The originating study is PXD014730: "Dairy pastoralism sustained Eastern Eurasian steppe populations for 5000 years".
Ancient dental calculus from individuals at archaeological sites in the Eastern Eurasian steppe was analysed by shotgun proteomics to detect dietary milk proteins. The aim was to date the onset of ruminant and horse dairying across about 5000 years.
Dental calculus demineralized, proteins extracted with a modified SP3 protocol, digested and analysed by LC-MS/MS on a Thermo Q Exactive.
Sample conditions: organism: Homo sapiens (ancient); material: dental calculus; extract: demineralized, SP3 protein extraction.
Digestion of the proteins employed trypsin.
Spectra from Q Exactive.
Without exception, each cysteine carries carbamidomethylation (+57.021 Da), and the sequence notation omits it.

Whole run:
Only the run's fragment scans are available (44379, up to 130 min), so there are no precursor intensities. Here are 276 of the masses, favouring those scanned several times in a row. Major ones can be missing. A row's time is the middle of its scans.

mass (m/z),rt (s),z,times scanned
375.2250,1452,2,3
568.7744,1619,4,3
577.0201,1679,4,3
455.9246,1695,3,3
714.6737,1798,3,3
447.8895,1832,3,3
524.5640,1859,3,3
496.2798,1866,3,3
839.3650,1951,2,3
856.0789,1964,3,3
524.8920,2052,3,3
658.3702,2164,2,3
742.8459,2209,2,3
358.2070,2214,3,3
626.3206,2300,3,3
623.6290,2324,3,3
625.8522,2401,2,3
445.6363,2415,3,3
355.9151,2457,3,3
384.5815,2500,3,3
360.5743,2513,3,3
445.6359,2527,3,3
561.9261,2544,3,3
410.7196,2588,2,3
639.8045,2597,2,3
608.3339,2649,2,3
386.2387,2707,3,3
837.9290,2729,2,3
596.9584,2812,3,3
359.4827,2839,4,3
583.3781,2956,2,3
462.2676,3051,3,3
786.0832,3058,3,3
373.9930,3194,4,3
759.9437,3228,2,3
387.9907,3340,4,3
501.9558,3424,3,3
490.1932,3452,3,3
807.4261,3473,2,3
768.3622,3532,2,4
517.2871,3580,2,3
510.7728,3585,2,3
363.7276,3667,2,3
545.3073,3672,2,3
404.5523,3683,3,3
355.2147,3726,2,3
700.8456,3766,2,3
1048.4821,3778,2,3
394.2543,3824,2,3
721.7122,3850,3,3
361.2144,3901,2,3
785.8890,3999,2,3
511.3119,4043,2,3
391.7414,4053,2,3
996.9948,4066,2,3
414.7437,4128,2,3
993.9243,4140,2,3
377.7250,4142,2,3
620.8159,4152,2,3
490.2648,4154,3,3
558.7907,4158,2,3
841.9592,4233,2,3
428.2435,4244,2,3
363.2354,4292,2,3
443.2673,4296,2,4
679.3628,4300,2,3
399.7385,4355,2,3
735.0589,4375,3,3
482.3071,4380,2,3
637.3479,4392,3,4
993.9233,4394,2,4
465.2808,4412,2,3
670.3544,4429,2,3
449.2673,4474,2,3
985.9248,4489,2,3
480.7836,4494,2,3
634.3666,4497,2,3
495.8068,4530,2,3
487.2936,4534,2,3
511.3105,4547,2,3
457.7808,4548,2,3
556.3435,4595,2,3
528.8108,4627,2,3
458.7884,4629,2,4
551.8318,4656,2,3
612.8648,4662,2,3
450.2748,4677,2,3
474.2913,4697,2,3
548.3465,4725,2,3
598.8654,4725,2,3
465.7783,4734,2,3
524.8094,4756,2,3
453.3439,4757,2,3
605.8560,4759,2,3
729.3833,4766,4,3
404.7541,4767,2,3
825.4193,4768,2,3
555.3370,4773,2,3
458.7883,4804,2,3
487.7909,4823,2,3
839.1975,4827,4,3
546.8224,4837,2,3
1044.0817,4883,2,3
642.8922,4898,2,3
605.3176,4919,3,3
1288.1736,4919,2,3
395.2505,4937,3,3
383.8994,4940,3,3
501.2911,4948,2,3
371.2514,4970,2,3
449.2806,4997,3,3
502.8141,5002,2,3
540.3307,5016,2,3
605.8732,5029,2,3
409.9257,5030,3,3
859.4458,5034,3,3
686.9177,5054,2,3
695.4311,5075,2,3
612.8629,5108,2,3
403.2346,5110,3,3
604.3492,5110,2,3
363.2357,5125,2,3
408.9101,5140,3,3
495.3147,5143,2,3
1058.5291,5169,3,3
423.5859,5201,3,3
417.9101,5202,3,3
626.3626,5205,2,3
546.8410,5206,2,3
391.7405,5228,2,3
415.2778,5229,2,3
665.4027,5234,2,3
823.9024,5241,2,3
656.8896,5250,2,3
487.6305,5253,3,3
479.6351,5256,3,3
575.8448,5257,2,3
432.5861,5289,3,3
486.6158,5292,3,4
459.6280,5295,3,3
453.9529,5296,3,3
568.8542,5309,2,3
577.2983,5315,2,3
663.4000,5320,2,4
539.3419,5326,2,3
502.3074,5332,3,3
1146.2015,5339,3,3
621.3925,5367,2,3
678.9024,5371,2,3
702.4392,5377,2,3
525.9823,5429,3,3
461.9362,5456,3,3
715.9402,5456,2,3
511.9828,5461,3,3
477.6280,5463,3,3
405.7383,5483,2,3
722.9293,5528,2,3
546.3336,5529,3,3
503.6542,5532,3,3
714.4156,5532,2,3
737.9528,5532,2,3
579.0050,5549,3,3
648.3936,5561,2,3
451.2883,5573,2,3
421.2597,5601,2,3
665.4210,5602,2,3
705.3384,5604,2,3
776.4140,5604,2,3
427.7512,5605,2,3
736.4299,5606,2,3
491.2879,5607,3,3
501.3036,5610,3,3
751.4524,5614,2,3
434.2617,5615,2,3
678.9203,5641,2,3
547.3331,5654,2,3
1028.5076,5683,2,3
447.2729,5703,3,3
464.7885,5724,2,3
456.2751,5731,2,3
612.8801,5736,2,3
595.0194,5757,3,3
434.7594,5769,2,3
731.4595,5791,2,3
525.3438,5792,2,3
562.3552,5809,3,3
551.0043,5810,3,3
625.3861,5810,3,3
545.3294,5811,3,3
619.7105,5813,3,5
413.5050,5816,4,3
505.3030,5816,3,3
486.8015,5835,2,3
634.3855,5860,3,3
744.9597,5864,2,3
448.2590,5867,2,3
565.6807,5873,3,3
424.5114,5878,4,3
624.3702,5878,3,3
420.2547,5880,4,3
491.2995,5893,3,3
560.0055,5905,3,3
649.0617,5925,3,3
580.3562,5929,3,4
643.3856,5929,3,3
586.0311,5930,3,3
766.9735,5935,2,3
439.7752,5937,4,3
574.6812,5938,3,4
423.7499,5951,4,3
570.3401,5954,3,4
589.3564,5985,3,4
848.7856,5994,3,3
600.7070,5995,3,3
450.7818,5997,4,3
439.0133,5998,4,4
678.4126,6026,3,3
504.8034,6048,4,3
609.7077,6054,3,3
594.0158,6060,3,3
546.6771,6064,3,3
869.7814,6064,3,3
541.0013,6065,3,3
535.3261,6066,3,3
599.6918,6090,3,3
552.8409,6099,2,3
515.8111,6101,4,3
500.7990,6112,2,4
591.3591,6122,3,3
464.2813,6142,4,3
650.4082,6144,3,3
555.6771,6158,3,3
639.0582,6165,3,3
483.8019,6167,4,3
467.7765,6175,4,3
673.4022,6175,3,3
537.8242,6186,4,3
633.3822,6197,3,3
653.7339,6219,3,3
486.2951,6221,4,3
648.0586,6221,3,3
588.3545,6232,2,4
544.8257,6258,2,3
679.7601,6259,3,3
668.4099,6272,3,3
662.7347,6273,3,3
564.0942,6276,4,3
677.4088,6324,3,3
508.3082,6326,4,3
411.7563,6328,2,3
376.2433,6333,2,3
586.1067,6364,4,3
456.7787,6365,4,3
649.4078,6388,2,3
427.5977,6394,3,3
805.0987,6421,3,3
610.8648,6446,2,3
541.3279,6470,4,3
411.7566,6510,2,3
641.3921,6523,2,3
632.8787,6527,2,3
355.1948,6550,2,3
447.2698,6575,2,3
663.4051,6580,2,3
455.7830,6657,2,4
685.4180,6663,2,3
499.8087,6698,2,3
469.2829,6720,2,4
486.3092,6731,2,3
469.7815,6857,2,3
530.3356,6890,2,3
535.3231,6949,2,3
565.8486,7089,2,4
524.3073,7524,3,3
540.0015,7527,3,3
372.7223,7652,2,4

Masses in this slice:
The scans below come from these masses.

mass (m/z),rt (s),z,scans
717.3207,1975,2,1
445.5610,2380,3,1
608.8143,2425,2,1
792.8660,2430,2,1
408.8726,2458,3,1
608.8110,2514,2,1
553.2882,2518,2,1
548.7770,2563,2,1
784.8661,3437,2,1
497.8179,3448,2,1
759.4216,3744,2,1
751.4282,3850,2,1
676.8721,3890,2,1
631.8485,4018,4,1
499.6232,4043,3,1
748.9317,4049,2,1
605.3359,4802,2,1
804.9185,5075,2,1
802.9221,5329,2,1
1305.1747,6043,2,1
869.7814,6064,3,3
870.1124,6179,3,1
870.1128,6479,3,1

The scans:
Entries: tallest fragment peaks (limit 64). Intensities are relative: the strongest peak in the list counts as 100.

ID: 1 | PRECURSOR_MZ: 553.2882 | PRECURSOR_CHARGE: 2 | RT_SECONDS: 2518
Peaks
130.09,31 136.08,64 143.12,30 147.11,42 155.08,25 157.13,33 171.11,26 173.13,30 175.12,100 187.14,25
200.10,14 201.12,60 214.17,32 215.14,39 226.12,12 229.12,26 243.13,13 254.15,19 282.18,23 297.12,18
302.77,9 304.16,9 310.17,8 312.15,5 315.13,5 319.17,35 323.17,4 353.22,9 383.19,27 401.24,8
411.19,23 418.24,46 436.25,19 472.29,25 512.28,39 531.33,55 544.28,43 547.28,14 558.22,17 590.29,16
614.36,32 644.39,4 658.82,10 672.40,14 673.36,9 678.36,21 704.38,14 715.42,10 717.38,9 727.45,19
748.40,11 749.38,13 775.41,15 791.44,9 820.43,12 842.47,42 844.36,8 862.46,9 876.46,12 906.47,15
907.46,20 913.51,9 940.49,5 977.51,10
Proposed sequence: QADLM[+15.9949]IVSGR (almost certain)
Assigned peaks: 175.12 (y1+), 200.10 (b2+), 297.12 (b3-H2O+), 315.13 (b3+), 319.17 (y3+), 411.19 (b4-NH3+), 418.24 (y4+), 531.33 (y5+), 544.28 (parent-H2O++), 558.22 (b5-NH3+), 614.36 (y6-CH4SO+), 678.36 (y6+), 727.45 (y7-CH4SO+), 791.44 (y7+), 842.47 (y8-CH4SO+), 906.47 (y8+), 913.51 (y9-CH4SO+), 977.51 (y9+)

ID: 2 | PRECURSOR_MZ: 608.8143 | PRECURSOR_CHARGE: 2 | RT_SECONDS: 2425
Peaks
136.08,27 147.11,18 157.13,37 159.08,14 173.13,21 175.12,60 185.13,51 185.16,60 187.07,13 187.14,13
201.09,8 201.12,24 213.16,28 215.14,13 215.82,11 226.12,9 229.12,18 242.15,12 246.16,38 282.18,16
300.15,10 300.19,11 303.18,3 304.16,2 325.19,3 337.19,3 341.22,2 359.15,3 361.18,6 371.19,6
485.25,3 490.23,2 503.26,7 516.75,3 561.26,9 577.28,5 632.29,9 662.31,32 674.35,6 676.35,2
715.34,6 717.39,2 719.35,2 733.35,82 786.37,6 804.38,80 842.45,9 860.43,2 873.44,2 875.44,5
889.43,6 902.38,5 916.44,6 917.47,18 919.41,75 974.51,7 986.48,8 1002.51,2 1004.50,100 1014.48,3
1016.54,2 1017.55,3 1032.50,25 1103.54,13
Proposed sequence: IALDAATAEDAR (almost certain)
Assigned peaks: 157.13 (a2+), 159.08 (internal DA-CO), 175.12 (y1+), 185.13 (b2+), 187.07 (internal DA), 201.09 (internal AE), 201.12 (internal LD-CO), 229.12 (internal LD), 246.16 (y2+), 300.15 (internal ALD), 359.15 (internal DAAT), 361.18 (y3+), 371.19 (internal ALDA), 490.23 (y4+), 516.75 (y10++), 561.26 (y5+), 662.31 (y6+), 715.34 (y7-H2O+), 733.35 (y7+), 786.37 (y8-H2O+), 804.38 (y8+), 902.38 (y9-NH3+), 919.41 (y9+), 1014.48 (y10-H2O+), 1032.50 (y10+)
Likely interfering peptide: LVSLATEQAER (2+), giving 213.16 (b2+), 300.19 (b3+), 304.16 (y2+), 503.26 (y4+), 632.29 (y5+), 917.47 (y8+), 1004.50 (y9+)

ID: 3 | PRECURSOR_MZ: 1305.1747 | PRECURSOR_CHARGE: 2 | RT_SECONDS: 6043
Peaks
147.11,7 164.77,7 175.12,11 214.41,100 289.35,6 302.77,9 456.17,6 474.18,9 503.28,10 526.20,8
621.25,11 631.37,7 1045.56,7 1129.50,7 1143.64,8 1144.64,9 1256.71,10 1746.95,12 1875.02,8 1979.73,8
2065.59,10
Proposed sequence: TDADAFLGAFQDVLVENVAKGEAVK selected as M+2 (highly likely)
Assigned peaks: 147.11 (y1+), 456.17 (b5-H2O+), 474.18 (b5+), 503.28 (y5+), 621.25 (b6+), 631.37 (y6+), 1143.64 (y11+), 1144.64 (y11+ 13C), 1256.71 (y12+)

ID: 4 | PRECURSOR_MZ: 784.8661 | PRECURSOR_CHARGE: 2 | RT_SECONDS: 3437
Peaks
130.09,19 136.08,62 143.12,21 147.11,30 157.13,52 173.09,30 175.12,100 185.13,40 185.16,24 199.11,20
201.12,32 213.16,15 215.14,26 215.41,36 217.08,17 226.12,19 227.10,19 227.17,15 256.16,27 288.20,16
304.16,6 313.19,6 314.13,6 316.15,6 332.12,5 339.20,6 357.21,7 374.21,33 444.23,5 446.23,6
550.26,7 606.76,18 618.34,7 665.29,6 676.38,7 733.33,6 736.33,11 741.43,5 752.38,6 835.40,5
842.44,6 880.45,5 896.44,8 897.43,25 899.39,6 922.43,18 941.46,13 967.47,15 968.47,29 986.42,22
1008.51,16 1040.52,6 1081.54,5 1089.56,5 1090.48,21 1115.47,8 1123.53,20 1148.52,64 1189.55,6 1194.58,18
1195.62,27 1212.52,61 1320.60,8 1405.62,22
Proposed sequence: AIATPESYADM[+15.9949]LDR (almost certain)
Assigned peaks: 136.08 (Imm-Y), 157.13 (a2+), 175.12 (y1+), 185.13 (b2+), 256.16 (b3+), 314.13 (internal PES), 339.20 (b4-H2O+), 357.21 (b4+), 550.26 (y4+), 606.76 (y10++), 665.29 (y5+), 736.33 (y6+), 835.40 (y7-CH4SO+), 899.39 (y7+), 922.43 (y8-CH4SO+), 986.42 (y8+), 1115.47 (y9+), 1148.52 (y10-CH4SO+), 1212.52 (y10+), 1320.60 (y12-CH4SO+)

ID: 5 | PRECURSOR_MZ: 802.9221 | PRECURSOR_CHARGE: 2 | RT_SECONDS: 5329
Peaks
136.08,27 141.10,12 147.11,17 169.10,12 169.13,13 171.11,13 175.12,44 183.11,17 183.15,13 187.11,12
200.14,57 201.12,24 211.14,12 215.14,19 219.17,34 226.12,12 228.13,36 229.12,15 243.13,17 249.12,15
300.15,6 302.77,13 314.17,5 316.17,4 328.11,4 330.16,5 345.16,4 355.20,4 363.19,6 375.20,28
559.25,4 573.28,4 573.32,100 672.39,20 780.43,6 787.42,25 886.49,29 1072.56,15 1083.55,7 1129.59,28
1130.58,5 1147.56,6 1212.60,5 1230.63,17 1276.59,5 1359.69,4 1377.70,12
Proposed sequence: NLFTGWVDVPLSEK (almost certain)
Assigned peaks: 147.11 (y1+), 183.11 (internal LS-H2O), 183.15 (internal PL-CO), 200.14 (a2+), 201.12 (internal LS), 211.14 (internal PL), 228.13 (b2+), 249.12 (internal FT), 314.17 (internal VDV), 330.16 (internal LSE), 345.16 (internal TGW), 363.19 (y3+), 375.20 (b3+), 573.32 (y5+), 672.39 (y6+), 787.42 (y7+), 886.49 (y8+), 1072.56 (y9+), 1129.59 (y10+), 1230.63 (y11+), 1359.69 (y12-H2O+), 1377.70 (y12+)

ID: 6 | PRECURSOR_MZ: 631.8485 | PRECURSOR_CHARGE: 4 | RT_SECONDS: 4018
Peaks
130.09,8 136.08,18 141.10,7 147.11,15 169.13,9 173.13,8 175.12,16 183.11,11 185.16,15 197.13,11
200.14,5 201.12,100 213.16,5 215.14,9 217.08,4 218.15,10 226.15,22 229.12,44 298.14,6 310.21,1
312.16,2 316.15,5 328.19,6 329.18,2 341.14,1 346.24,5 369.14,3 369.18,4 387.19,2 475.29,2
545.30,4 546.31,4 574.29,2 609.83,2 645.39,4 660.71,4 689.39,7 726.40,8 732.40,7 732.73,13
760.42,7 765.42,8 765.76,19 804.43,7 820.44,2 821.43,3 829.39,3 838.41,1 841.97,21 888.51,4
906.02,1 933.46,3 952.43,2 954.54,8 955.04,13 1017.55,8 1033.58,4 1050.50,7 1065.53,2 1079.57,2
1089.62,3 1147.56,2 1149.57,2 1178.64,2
Proposed sequence: DLVESAPKPVLEQVEKDVAEKAK selected as M+2 (almost certain)
Assigned peaks: 130.09 (y1-NH3+), 147.11 (y1+), 169.13 (internal PV-CO), 185.16 (internal LV-CO), 197.13 (internal PV), 200.14 (y2-H2O+), 201.12 (a2+), 213.16 (internal LV), 217.08 (internal ES), 218.15 (y2+), 226.15 (internal PK), 229.12 (b2+), 298.14 (internal VES-H2O), 310.21 (internal PVL), 316.15 (internal VES), 328.19 (b3+), 329.18 (internal AEK), 346.24 (y3+), 387.19 (internal VESA), 475.29 (y4+), 645.39 (y6+), 689.39 (y19+++), 732.40 (y20+++), 732.73 (y20+++ 13C), 760.42 (y7+), 765.42 (y21+++), 765.76 (y21+++ 13C), 841.97 (y15++), 888.51 (y8+), 906.02 (y16++), 954.54 (y17++), 955.04 (y17++ 13C), 1017.55 (y9+), 1033.58 (y19++)

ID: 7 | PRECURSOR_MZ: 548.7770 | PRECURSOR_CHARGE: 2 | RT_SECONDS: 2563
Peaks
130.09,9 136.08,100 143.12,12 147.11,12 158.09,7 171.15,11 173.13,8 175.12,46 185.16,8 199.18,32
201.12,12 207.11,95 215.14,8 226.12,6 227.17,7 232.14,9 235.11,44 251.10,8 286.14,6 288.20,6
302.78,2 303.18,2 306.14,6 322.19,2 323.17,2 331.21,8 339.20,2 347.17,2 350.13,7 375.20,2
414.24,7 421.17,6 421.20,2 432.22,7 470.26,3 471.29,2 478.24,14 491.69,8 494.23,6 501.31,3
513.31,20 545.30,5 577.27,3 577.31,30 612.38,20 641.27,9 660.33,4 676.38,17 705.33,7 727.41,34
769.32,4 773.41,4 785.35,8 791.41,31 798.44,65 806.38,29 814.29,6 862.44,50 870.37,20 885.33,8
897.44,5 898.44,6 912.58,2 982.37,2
Proposed sequence: AYADVVM[+15.9949]VGR (almost certain)
Assigned peaks: 136.08 (Imm-Y), 158.09 (y1-NH3+), 175.12 (y1+), 207.11 (a2+), 232.14 (y2+), 235.11 (b2+), 286.14 (internal ADV), 306.14 (b3+), 331.21 (y3+), 350.13 (internal YAD), 414.24 (y4-CH4SO+), 421.17 (b4+), 478.24 (y4+), 513.31 (y5-CH4SO+), 577.31 (y5+), 612.38 (y6-CH4SO+), 676.38 (y6+), 727.41 (y7-CH4SO+), 791.41 (y7+), 798.44 (y8-CH4SO+), 862.44 (y8+)

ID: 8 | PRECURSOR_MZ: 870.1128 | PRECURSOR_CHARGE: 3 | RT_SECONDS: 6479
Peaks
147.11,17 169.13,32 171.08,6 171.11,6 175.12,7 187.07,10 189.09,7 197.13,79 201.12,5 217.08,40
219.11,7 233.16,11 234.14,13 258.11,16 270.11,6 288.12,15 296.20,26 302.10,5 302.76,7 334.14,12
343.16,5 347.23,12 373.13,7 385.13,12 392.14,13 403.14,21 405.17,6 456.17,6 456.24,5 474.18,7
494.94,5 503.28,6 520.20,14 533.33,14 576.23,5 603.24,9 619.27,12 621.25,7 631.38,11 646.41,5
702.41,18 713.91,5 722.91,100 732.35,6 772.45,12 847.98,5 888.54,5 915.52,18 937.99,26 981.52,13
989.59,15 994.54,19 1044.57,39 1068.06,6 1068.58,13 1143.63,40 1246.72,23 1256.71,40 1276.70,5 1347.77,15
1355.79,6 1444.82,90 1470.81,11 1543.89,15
Proposed sequence: TDADAFLGAFQ[+0.9840]DVLVENVAKGEAVK (highly likely)
Assigned peaks: 147.11 (y1+), 189.09 (a2+), 217.08 (b2+), 258.11 (internal ADA), 270.11 (b3-H2O+), 288.12 (b3+), 302.10 (internal DAD), 334.14 (internal DAF), 343.16 (internal VEN), 373.13 (internal DADA), 385.13 (b4-H2O+), 392.14 (internal FQ[+0.9840]D), 403.14 (b4+), 405.17 (internal ADAF), 456.17 (b5-H2O+), 456.24 (internal LVEN), 474.18 (b5+), 503.28 (y5+), 603.24 (b6-H2O+), 621.25 (b6+), 631.38 (y6+), 702.41 (y7+), 915.52 (y9+), 937.99 (y18++), 994.54 (y19++), 1044.57 (y10+), 1068.06 (y20++), 1143.63 (y11+), 1256.71 (y12+), 1355.79 (y13+), 1470.81 (y14+)

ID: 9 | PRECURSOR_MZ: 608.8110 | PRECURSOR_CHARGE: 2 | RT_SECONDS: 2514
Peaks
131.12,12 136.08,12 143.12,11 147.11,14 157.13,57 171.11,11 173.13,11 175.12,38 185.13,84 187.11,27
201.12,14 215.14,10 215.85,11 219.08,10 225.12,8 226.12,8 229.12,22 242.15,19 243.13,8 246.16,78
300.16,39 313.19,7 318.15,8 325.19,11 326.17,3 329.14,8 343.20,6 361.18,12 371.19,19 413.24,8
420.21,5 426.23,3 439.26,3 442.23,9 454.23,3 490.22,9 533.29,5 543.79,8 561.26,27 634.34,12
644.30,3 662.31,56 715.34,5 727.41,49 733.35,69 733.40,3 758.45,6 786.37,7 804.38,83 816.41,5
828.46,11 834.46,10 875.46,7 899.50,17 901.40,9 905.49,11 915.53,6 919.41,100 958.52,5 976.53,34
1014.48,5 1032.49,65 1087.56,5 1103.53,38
The same precursor as scan 2. The peaks in common include that scan's y3+, y4+, y5+, y6+, y7+, y8+, y9+ and y10+.
Proposed sequence: IALDAATAEDAR (almost certain)
Assigned peaks: 157.13 (a2+), 175.12 (y1+), 185.13 (b2+), 201.12 (internal LD-CO), 229.12 (internal LD), 246.16 (y2+), 300.16 (internal ALD), 361.18 (y3+), 371.19 (internal ALDA), 413.24 (b4+), 490.22 (y4+), 561.26 (y5+), 644.30 (y6-H2O+), 662.31 (y6+), 715.34 (y7-H2O+), 733.35 (y7+), 786.37 (y8-H2O+), 804.38 (y8+), 901.40 (y9-H2O+), 919.41 (y9+), 1014.48 (y10-H2O+), 1032.49 (y10+), 1103.53 (y11+)

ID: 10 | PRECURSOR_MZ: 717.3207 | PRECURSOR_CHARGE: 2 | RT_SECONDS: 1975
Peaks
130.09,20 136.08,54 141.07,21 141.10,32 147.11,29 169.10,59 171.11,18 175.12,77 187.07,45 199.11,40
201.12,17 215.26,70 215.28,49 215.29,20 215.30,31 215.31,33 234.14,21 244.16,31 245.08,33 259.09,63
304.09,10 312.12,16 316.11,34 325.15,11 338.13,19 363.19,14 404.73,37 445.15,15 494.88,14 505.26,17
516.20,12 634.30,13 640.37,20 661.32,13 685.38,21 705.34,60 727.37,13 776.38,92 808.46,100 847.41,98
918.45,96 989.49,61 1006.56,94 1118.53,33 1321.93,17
Proposed sequence: ADEEAAAAAEAAESK (almost certain)
Assigned peaks: 130.09 (y1-NH3+), 147.11 (y1+), 187.07 (b2+), 234.14 (y2+), 316.11 (b3+), 363.19 (y3+), 445.15 (b4+), 505.26 (y5+), 516.20 (b5+), 634.30 (y6+), 705.34 (y7+), 776.38 (y8+), 847.41 (y9+), 918.45 (y10+), 989.49 (y11+), 1118.53 (y12+)

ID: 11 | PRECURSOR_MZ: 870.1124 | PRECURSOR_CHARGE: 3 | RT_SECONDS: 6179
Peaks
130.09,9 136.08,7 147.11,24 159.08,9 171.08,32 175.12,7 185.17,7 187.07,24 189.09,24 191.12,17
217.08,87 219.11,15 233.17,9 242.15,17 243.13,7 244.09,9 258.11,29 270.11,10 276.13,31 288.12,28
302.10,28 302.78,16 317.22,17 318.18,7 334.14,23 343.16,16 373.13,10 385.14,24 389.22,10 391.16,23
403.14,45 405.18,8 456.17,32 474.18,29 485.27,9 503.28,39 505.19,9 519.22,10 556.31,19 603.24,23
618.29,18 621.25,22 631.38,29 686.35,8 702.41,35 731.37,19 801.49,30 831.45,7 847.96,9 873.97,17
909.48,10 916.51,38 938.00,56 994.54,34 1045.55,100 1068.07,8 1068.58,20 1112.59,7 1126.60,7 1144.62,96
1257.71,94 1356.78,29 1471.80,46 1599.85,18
Same precursor as scan 8, but 5 min earlier. A modification may sit on another residue here, which would move the fragments between the two sites. The peaks in common include that scan's b6+, y1+, y5+, y6+, y7+, y18++, y19++ and y20++.
Proposed sequence: TDADAFLGAFQDVLVEN[+0.9840]VAKGEAVK (almost certain)
Assigned peaks: 130.09 (y1-NH3+), 147.11 (y1+), 159.08 (internal DA-CO), 187.07 (internal DA), 189.09 (a2+), 191.12 (internal AF-CO), 217.08 (b2+), 219.11 (internal AF), 242.15 (internal LGA), 244.09 (internal QD), 258.11 (internal ADA), 270.11 (b3-H2O+), 276.13 (internal FQ), 288.12 (b3+), 302.10 (internal DAD), 317.22 (y3+), 318.18 (internal FLG), 334.14 (internal DAF), 343.16 (internal QDV), 373.13 (internal DADA), 385.14 (b4-H2O+), 389.22 (internal AFLG), 391.16 (internal FQD), 403.14 (b4+), 405.18 (internal ADAF), 456.17 (b5-H2O+), 474.18 (b5+), 485.27 (y5-H2O+), 503.28 (y5+), 603.24 (b6-H2O+), 621.25 (b6+), 631.38 (y6+), 702.41 (y7+), 801.49 (y8+), 873.97 (y16++), 909.48 (y17++), 916.51 (y9+), 938.00 (y18++), 994.54 (y19++), 1045.55 (y10+), 1068.07 (y20++), 1126.60 (y11-H2O+), 1144.62 (y11+), 1257.71 (y12+), 1356.78 (y13+), 1471.80 (y14+), 1599.85 (y15+)

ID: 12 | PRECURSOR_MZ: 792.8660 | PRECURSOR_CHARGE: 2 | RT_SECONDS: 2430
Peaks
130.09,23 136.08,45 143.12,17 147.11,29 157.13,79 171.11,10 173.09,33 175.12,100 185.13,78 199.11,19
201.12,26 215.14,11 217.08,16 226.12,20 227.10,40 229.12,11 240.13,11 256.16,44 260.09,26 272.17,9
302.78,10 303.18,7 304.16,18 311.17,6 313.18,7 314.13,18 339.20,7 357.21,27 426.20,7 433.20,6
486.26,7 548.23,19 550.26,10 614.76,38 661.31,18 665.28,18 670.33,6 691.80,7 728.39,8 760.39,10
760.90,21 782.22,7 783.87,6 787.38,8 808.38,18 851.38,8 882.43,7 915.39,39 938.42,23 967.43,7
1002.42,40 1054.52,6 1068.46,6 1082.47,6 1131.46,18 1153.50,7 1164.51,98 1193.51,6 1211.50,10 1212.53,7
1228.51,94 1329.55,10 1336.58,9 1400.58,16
Relative to scan 4, this peptide measures about 16.00 Da heavier. Shared peaks include that scan's b2+, b3+, b4+ and y1+. Moved by the same mass, divided by the ion's charge: that scan's y7+ to 915.39, y8+ to 1002.42, y9+ to 1131.46, y10+ to 1228.51, y10++ to 614.76.
Proposed sequence: AIATPESYADM[+31.9898]LDR (highly likely)
Assigned peaks: 136.08 (Imm-Y), 157.13 (a2+), 171.11 (internal TP-CO), 173.09 (internal AT), 175.12 (y1+), 185.13 (b2+), 199.11 (internal TP), 201.12 (internal LD-CO), 217.08 (internal ES), 227.10 (internal PE), 229.12 (internal LD), 256.16 (b3+), 314.13 (internal PES), 339.20 (b4-H2O+), 357.21 (b4+), 548.23 (internal PESYA), 614.76 (y10++), 665.28 (y11++), 691.80 (y12-H2O++), 915.39 (y7+), 1002.42 (y8+), 1131.46 (y9+), 1228.51 (y10+), 1329.55 (y11+)

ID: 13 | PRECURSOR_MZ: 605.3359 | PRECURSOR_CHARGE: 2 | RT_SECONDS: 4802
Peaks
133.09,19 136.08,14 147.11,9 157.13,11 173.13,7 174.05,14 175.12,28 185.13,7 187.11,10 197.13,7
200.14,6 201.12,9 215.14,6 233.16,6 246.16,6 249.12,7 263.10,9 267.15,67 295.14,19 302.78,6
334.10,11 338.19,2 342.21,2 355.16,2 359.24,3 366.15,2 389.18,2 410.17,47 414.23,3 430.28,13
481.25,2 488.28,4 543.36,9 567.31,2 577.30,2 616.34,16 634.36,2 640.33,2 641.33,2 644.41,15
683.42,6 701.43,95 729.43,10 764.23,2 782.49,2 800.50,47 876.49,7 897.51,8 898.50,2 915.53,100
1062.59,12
Proposed sequence: FFDVGTLAAIR (almost certain)
Assigned peaks: 157.13 (internal LA-CO), 175.12 (y1+), 185.13 (internal LA), 197.13 (internal TL-H2O), 215.14 (internal TL), 263.10 (internal FD), 267.15 (a2+), 295.14 (b2+), 342.21 (y3-NH3+), 359.24 (y3+), 410.17 (b3+), 430.28 (y4+), 543.36 (y5+), 644.41 (y6+), 683.42 (y7-H2O+), 701.43 (y7+), 782.49 (y8-H2O+), 800.50 (y8+), 897.51 (y9-H2O+), 898.50 (y9-NH3+), 915.53 (y9+), 1062.59 (y10+)

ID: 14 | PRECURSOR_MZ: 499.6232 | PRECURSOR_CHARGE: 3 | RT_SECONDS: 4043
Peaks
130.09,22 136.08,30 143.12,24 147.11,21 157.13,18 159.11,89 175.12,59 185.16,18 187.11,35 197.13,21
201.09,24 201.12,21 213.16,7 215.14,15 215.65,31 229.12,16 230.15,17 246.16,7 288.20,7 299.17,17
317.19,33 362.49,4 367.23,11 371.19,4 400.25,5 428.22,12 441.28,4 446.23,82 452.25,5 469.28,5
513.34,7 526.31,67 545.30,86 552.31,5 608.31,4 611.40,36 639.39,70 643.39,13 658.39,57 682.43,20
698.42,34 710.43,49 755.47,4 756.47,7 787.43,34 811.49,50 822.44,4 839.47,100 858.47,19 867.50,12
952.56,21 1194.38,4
Proposed sequence: RLAGAGLAELVEAAR (almost certain)
Assigned peaks: 175.12 (y1+), 185.16 (internal LV-CO), 201.09 (internal AE), 201.12 (internal VE-CO), 213.16 (internal LV), 229.12 (internal VE), 246.16 (y2+), 299.17 (internal GAGL), 317.19 (y3+), 371.19 (internal GLAE), 428.22 (y4-H2O+), 446.23 (y4+), 526.31 (b6+), 545.30 (y5+), 611.40 (a7+), 639.39 (b7+), 658.39 (y6+), 682.43 (a8+), 710.43 (b8+), 787.43 (y7+), 822.44 (b9-NH3+), 839.47 (b9+), 858.47 (y8+), 952.56 (b10+)

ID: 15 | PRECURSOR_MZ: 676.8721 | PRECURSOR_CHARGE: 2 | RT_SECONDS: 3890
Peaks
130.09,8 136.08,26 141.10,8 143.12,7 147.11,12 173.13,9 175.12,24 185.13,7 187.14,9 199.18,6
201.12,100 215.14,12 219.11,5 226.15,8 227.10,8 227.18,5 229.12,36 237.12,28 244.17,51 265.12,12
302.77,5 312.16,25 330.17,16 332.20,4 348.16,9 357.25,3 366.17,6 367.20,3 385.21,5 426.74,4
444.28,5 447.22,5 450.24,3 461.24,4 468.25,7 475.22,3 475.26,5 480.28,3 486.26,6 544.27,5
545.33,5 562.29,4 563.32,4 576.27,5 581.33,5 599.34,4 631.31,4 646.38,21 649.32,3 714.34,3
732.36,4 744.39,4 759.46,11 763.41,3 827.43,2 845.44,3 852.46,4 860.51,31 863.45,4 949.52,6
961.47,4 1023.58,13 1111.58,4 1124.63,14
Proposed sequence: DITYTITTSIPK (almost certain)
Assigned peaks: 130.09 (y1-NH3+), 136.08 (Imm-Y), 147.11 (y1+), 187.14 (internal IT-CO), 201.12 (a2+), 215.14 (internal IT), 226.15 (y2-H2O+), 229.12 (b2+), 237.12 (internal TY-CO), 244.17 (y2+), 265.12 (internal TY), 312.16 (b3-H2O+), 330.17 (b3+), 348.16 (internal TYT-H2O), 357.25 (y3+), 366.17 (internal TYT), 444.28 (y4+), 475.22 (b4-H2O+), 545.33 (y5+), 576.27 (b5-H2O+), 646.38 (y6+), 759.46 (y7+), 860.51 (y8+), 1023.58 (y9+), 1124.63 (y10+)

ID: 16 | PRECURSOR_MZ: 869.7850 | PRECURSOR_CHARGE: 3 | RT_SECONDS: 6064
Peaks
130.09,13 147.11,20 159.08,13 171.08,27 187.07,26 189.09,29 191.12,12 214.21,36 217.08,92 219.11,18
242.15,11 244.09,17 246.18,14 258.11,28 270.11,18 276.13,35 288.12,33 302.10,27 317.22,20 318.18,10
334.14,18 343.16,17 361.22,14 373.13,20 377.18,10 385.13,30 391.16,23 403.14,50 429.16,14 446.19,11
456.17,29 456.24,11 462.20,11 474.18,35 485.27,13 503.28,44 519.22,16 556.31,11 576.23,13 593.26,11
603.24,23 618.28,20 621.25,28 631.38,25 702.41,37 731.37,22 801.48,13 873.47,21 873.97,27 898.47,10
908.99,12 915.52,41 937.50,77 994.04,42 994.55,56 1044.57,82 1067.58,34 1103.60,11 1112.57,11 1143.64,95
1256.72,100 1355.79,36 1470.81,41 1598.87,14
Against scan 11, this peptide measures about 0.98 Da lighter. Shared peaks include scan 11's b5+, b6+, y1+, y3+, y5+, y6+, y7+ and y8+. Moved by the same mass: scan 11's y9+ to 915.52, y10+ to 1044.57, y11+ to 1143.64, y12+ to 1256.72, y13+ to 1355.79.
Proposed sequence: TDADAFLGAFQDVLVENVAKGEAVK (almost certain)
Assigned peaks: 130.09 (y1-NH3+), 147.11 (y1+), 159.08 (internal DA-CO), 187.07 (internal DA), 189.09 (a2+), 191.12 (internal AF-CO), 217.08 (b2+), 219.11 (internal AF), 242.15 (internal LGA), 244.09 (internal QD), 246.18 (y2+), 258.11 (internal ADA), 270.11 (b3-H2O+), 276.13 (internal FQ), 288.12 (b3+), 302.10 (internal DAD), 317.22 (y3+), 318.18 (internal FLG), 334.14 (internal DAF), 343.16 (internal QDV), 373.13 (internal DADA), 385.13 (b4-H2O+), 391.16 (internal FQD), 403.14 (b4+), 446.19 (a5+), 456.17 (b5-H2O+), 456.24 (internal QDVL), 462.20 (internal AFQD), 474.18 (b5+), 485.27 (y5-H2O+), 503.28 (y5+), 593.26 (a6+), 603.24 (b6-H2O+), 621.25 (b6+), 631.38 (y6+), 702.41 (y7+), 801.48 (y8+), 873.47 (y16++), 873.97 (y16++ 13C), 908.99 (y17++), 915.52 (y9+), 937.50 (y18++), 994.04 (y19++), 994.55 (y19++ 13C), 1044.57 (y10+), 1067.58 (y20++), 1143.64 (y11+), 1256.72 (y12+), 1355.79 (y13+), 1470.81 (y14+), 1598.87 (y15+)

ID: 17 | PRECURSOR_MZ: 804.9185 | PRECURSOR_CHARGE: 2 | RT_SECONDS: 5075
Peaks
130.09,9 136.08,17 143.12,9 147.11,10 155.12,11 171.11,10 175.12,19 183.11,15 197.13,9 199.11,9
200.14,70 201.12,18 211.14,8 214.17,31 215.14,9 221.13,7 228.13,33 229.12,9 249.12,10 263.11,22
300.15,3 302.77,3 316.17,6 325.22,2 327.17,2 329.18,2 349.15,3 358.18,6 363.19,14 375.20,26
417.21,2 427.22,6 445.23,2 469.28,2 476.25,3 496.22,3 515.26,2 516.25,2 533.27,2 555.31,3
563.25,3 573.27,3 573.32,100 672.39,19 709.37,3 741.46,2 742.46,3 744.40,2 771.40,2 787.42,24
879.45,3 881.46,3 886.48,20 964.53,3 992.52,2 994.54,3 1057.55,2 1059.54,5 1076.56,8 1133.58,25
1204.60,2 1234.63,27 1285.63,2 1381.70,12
Against scan 5, the neutral mass is about 3.99 Da heavier. Recurring here: scan 5's b2+, b3+, y1+, y3+, y5+, y6+, y7+ and y8+. Moved by the same mass: scan 5's y9+ to 1076.56, y11+ to 1234.63, y12+ to 1381.70.
Proposed sequence: NLFTGW[+3.9949]VDVPLSEK (highly likely)
Assigned peaks: 130.09 (y1-NH3+), 147.11 (y1+), 183.11 (internal LS-H2O), 197.13 (internal VP), 200.14 (a2+), 201.12 (internal LS), 211.14 (internal PL), 221.13 (internal FT-CO), 228.13 (b2+), 249.12 (internal FT), 349.15 (internal TGW[+3.9949]), 358.18 (b3-NH3+), 363.19 (y3+), 375.20 (b3+), 427.22 (internal PLSE), 476.25 (b4+), 496.22 (internal FTGW[+3.9949]), 515.26 (b5-H2O+), 516.25 (b5-NH3+), 533.27 (b5+), 555.31 (y5-H2O+), 573.32 (y5+), 672.39 (y6+), 787.42 (y7+), 886.48 (y8+), 1059.54 (y9-NH3+), 1076.56 (y9+), 1234.63 (y11+), 1381.70 (y12+)

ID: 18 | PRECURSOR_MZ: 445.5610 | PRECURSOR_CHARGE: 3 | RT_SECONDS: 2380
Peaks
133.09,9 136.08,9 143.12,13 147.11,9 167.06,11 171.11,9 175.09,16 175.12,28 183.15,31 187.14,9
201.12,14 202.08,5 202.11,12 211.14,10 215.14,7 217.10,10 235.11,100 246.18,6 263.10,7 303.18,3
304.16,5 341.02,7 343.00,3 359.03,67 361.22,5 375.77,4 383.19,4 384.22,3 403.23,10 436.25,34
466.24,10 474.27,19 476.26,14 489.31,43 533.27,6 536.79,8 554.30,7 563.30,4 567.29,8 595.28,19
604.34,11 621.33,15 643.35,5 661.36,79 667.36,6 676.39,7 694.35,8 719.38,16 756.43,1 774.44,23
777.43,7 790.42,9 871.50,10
Proposed sequence: DFGGSPIGN[+0.9840]SRVK (almost certain)
Assigned peaks: 143.12 (internal IG-CO), 147.11 (y1+), 171.11 (internal IG), 183.15 (internal PI-CO), 202.08 (internal GGS), 211.14 (internal PI), 235.11 (a2+), 246.18 (y2+), 263.10 (b2+), 383.19 (internal PIGN[+0.9840]), 436.25 (y8++), 489.31 (y4+), 536.79 (y11++), 604.34 (y5+), 643.35 (y6-H2O+), 661.36 (y6+), 756.43 (y7-H2O+), 774.44 (y7+), 871.50 (y8+)

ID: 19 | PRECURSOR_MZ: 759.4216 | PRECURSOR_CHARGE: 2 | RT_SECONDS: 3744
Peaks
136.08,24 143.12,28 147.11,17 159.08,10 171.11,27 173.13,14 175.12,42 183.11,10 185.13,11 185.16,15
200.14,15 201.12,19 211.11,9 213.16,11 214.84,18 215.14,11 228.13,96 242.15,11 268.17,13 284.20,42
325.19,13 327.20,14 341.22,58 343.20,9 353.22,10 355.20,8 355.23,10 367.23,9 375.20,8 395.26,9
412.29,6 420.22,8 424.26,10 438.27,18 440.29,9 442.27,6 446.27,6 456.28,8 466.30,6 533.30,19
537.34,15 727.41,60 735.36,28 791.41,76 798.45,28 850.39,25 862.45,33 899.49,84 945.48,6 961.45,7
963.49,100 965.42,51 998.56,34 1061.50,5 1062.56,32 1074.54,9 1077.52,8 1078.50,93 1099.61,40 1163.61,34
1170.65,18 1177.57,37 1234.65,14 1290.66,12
Proposed sequence: GILATVTAPM[+31.9898]TAALR (highly likely)
Assigned peaks: 143.12 (a2+), 171.11 (b2+), 175.12 (y1+), 284.20 (b3+), 355.23 (b4+), 438.27 (b5-H2O+), 456.28 (b5+), 537.34 (b6-H2O+), 791.41 (y7+), 862.45 (y8+), 945.48 (y9-H2O+), 963.49 (y9+), 1062.56 (y10+), 1163.61 (y11+), 1234.65 (y12+)

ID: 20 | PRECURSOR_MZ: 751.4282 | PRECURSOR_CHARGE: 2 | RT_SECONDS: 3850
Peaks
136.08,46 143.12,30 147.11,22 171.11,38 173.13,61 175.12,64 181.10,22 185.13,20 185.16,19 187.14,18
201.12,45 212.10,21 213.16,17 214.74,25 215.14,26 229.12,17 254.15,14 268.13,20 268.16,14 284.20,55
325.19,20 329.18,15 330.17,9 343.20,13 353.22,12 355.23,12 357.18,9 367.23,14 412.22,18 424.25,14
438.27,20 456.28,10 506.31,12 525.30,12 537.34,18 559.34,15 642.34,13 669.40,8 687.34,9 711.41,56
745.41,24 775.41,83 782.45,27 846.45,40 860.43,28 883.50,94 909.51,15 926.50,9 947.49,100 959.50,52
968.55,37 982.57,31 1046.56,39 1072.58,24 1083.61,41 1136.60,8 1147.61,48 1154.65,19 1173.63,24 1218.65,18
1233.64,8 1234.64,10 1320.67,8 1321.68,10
Against scan 19, this peptide measures about 15.99 Da lighter. Shared peaks include scan 19's b2+, b3+, b4+, b5+ and y1+. Shifted by that mass: that scan's y7+ to 775.41, y8+ to 846.45, y9+ to 947.49, y10+ to 1046.56, y11+ to 1147.61.
Proposed sequence: GILATVTAPM[+15.9949]TAALR (almost certain)
Assigned peaks: 143.12 (a2+), 171.11 (b2+), 175.12 (y1+), 284.20 (b3+), 355.23 (b4+), 438.27 (b5-H2O+), 456.28 (b5+), 537.34 (b6-H2O+), 711.41 (y7-CH4SO+), 775.41 (y7+), 782.45 (y8-CH4SO+), 846.45 (y8+), 883.50 (y9-CH4SO+), 947.49 (y9+), 982.57 (y10-CH4SO+), 1046.56 (y10+), 1083.61 (y11-CH4SO+), 1147.61 (y11+), 1154.65 (y12-CH4SO+), 1218.65 (y12+)

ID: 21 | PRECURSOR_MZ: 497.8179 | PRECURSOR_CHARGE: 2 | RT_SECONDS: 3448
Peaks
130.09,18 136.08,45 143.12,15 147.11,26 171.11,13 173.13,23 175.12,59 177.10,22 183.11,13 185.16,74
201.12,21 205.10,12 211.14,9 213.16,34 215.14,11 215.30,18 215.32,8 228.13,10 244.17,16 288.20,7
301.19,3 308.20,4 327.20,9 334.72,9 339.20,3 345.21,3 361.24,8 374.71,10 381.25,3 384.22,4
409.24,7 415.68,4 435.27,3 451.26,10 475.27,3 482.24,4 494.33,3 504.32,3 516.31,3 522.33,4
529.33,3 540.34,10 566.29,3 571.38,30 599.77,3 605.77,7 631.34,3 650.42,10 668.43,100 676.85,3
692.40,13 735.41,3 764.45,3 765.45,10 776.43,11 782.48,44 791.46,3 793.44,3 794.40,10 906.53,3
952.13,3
Proposed sequence: VLNPPLTLK (highly likely)
Assigned peaks: 130.09 (y1-NH3+), 147.11 (y1+), 185.16 (a2+), 211.14 (internal PL), 213.16 (b2+), 215.14 (internal LT), 228.13 (internal LN), 308.20 (internal PPL), 327.20 (b3+), 334.72 (y6++), 361.24 (y3+), 409.24 (internal PPLT), 522.33 (internal PPLTL), 571.38 (y5+), 650.42 (y6-H2O+), 668.43 (y6+), 765.45 (y7-NH3+), 782.48 (y7+)
Likely interfering peptide: GFVYALTPK (2+), giving 205.10 (b2+), 244.17 (y2+), 345.21 (y3+), 529.33 (y5+), 692.40 (y6+), 791.46 (y7+)

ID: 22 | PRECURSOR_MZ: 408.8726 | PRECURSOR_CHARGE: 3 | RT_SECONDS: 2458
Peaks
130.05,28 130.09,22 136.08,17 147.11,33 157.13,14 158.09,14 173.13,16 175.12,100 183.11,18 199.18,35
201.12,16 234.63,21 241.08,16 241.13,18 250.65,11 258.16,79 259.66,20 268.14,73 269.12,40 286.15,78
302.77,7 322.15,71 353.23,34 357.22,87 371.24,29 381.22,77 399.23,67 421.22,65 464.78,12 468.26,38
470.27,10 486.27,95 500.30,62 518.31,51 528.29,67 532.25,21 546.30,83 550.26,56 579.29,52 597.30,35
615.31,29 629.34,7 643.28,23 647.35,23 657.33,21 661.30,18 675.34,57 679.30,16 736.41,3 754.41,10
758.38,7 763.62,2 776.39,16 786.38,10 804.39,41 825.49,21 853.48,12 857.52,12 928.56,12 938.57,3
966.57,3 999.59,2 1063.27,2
Proposed sequence: ERLFEQ[+0.9840]VM[+15.9949]R (almost certain)
Assigned peaks: 158.09 (y1-NH3+), 175.12 (y1+), 258.16 (a2+), 268.14 (b2-H2O+), 269.12 (b2-NH3+), 286.15 (b2+), 322.15 (y2+), 357.22 (y3-CH4SO+), 371.24 (a3+), 381.22 (b3-H2O+), 399.23 (b3+), 421.22 (y3+), 486.27 (y4-CH4SO+), 518.31 (a4+), 528.29 (b4-H2O+), 532.25 (y4-H2O+), 546.30 (b4+), 550.26 (y4+), 615.31 (y5-CH4SO+), 647.35 (a5+), 657.33 (b5-H2O+), 661.30 (y5-H2O+), 675.34 (b5+), 679.30 (y5+), 776.39 (a6+), 786.38 (b6-H2O+), 804.39 (b6+)

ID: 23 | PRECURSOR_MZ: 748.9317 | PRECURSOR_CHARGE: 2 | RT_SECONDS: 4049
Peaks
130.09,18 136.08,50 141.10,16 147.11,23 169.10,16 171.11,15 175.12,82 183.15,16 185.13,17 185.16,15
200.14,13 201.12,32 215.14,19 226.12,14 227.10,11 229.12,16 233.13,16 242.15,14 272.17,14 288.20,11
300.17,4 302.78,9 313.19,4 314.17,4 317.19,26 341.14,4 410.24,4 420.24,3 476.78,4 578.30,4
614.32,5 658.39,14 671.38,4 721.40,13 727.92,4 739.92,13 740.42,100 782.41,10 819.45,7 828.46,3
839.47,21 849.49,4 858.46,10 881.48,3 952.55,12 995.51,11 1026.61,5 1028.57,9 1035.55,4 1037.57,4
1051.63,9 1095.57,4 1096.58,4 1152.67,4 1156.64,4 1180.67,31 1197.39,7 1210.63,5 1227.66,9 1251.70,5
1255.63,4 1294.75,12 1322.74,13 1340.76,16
The same neutral mass as scan 14, in a different charge state and at about the same time. The peaks in common include that scan's b9+, b10+, y1+, y3+, y6+ and y8+.
Proposed sequence: RLAGAGLAELVEAAR (almost certain)
Assigned peaks: 171.11 (internal GL), 175.12 (y1+), 185.13 (internal LA), 201.12 (internal VE-CO), 229.12 (internal VE), 242.15 (internal LAG), 300.17 (y3-NH3+), 313.19 (internal LAGA), 314.17 (internal LAE), 317.19 (y3+), 420.24 (b9++), 476.78 (b10++), 658.39 (y6+), 739.92 (parent-H2O++), 740.42 (parent-NH3++), 839.47 (b9+), 858.46 (y8+), 952.55 (b10+), 1028.57 (y10+), 1051.63 (b11+), 1152.67 (a12+), 1156.64 (y12+), 1180.67 (b12+), 1210.63 (y13-NH3+), 1227.66 (y13+), 1251.70 (b13+), 1294.75 (a14+), 1322.74 (b14+), 1340.76 (y14+)

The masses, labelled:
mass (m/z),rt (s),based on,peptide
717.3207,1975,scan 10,ADEEAAAAAEAAESK
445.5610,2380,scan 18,DFGGSPIGN[+0.9840]SRVK
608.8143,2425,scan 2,IALDAATAEDAR
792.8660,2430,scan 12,AIATPESYADM[+31.9898]LDR
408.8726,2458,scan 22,ERLFEQ[+0.9840]VM[+15.9949]R
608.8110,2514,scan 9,IALDAATAEDAR
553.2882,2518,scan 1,QADLM[+15.9949]IVSGR
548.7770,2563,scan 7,AYADVVM[+15.9949]VGR
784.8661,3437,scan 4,AIATPESYADM[+15.9949]LDR
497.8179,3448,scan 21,VLNPPLTLK
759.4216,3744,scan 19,GILATVTAPM[+31.9898]TAALR
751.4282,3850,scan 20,GILATVTAPM[+15.9949]TAALR
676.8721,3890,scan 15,DITYTITTSIPK
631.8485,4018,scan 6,DLVESAPKPVLEQVEKDVAEKAK selected as M+2
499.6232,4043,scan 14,RLAGAGLAELVEAAR
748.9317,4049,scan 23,RLAGAGLAELVEAAR
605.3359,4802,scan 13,FFDVGTLAAIR
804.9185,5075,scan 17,NLFTGW[+3.9949]VDVPLSEK
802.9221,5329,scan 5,NLFTGWVDVPLSEK
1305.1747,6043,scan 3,TDADAFLGAFQDVLVENVAKGEAVK selected as M+2
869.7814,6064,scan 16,TDADAFLGAFQDVLVENVAKGEAVK
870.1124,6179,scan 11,TDADAFLGAFQDVLVEN[+0.9840]VAKGEAVK
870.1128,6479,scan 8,TDADAFLGAFQ[+0.9840]DVLVENVAKGEAVK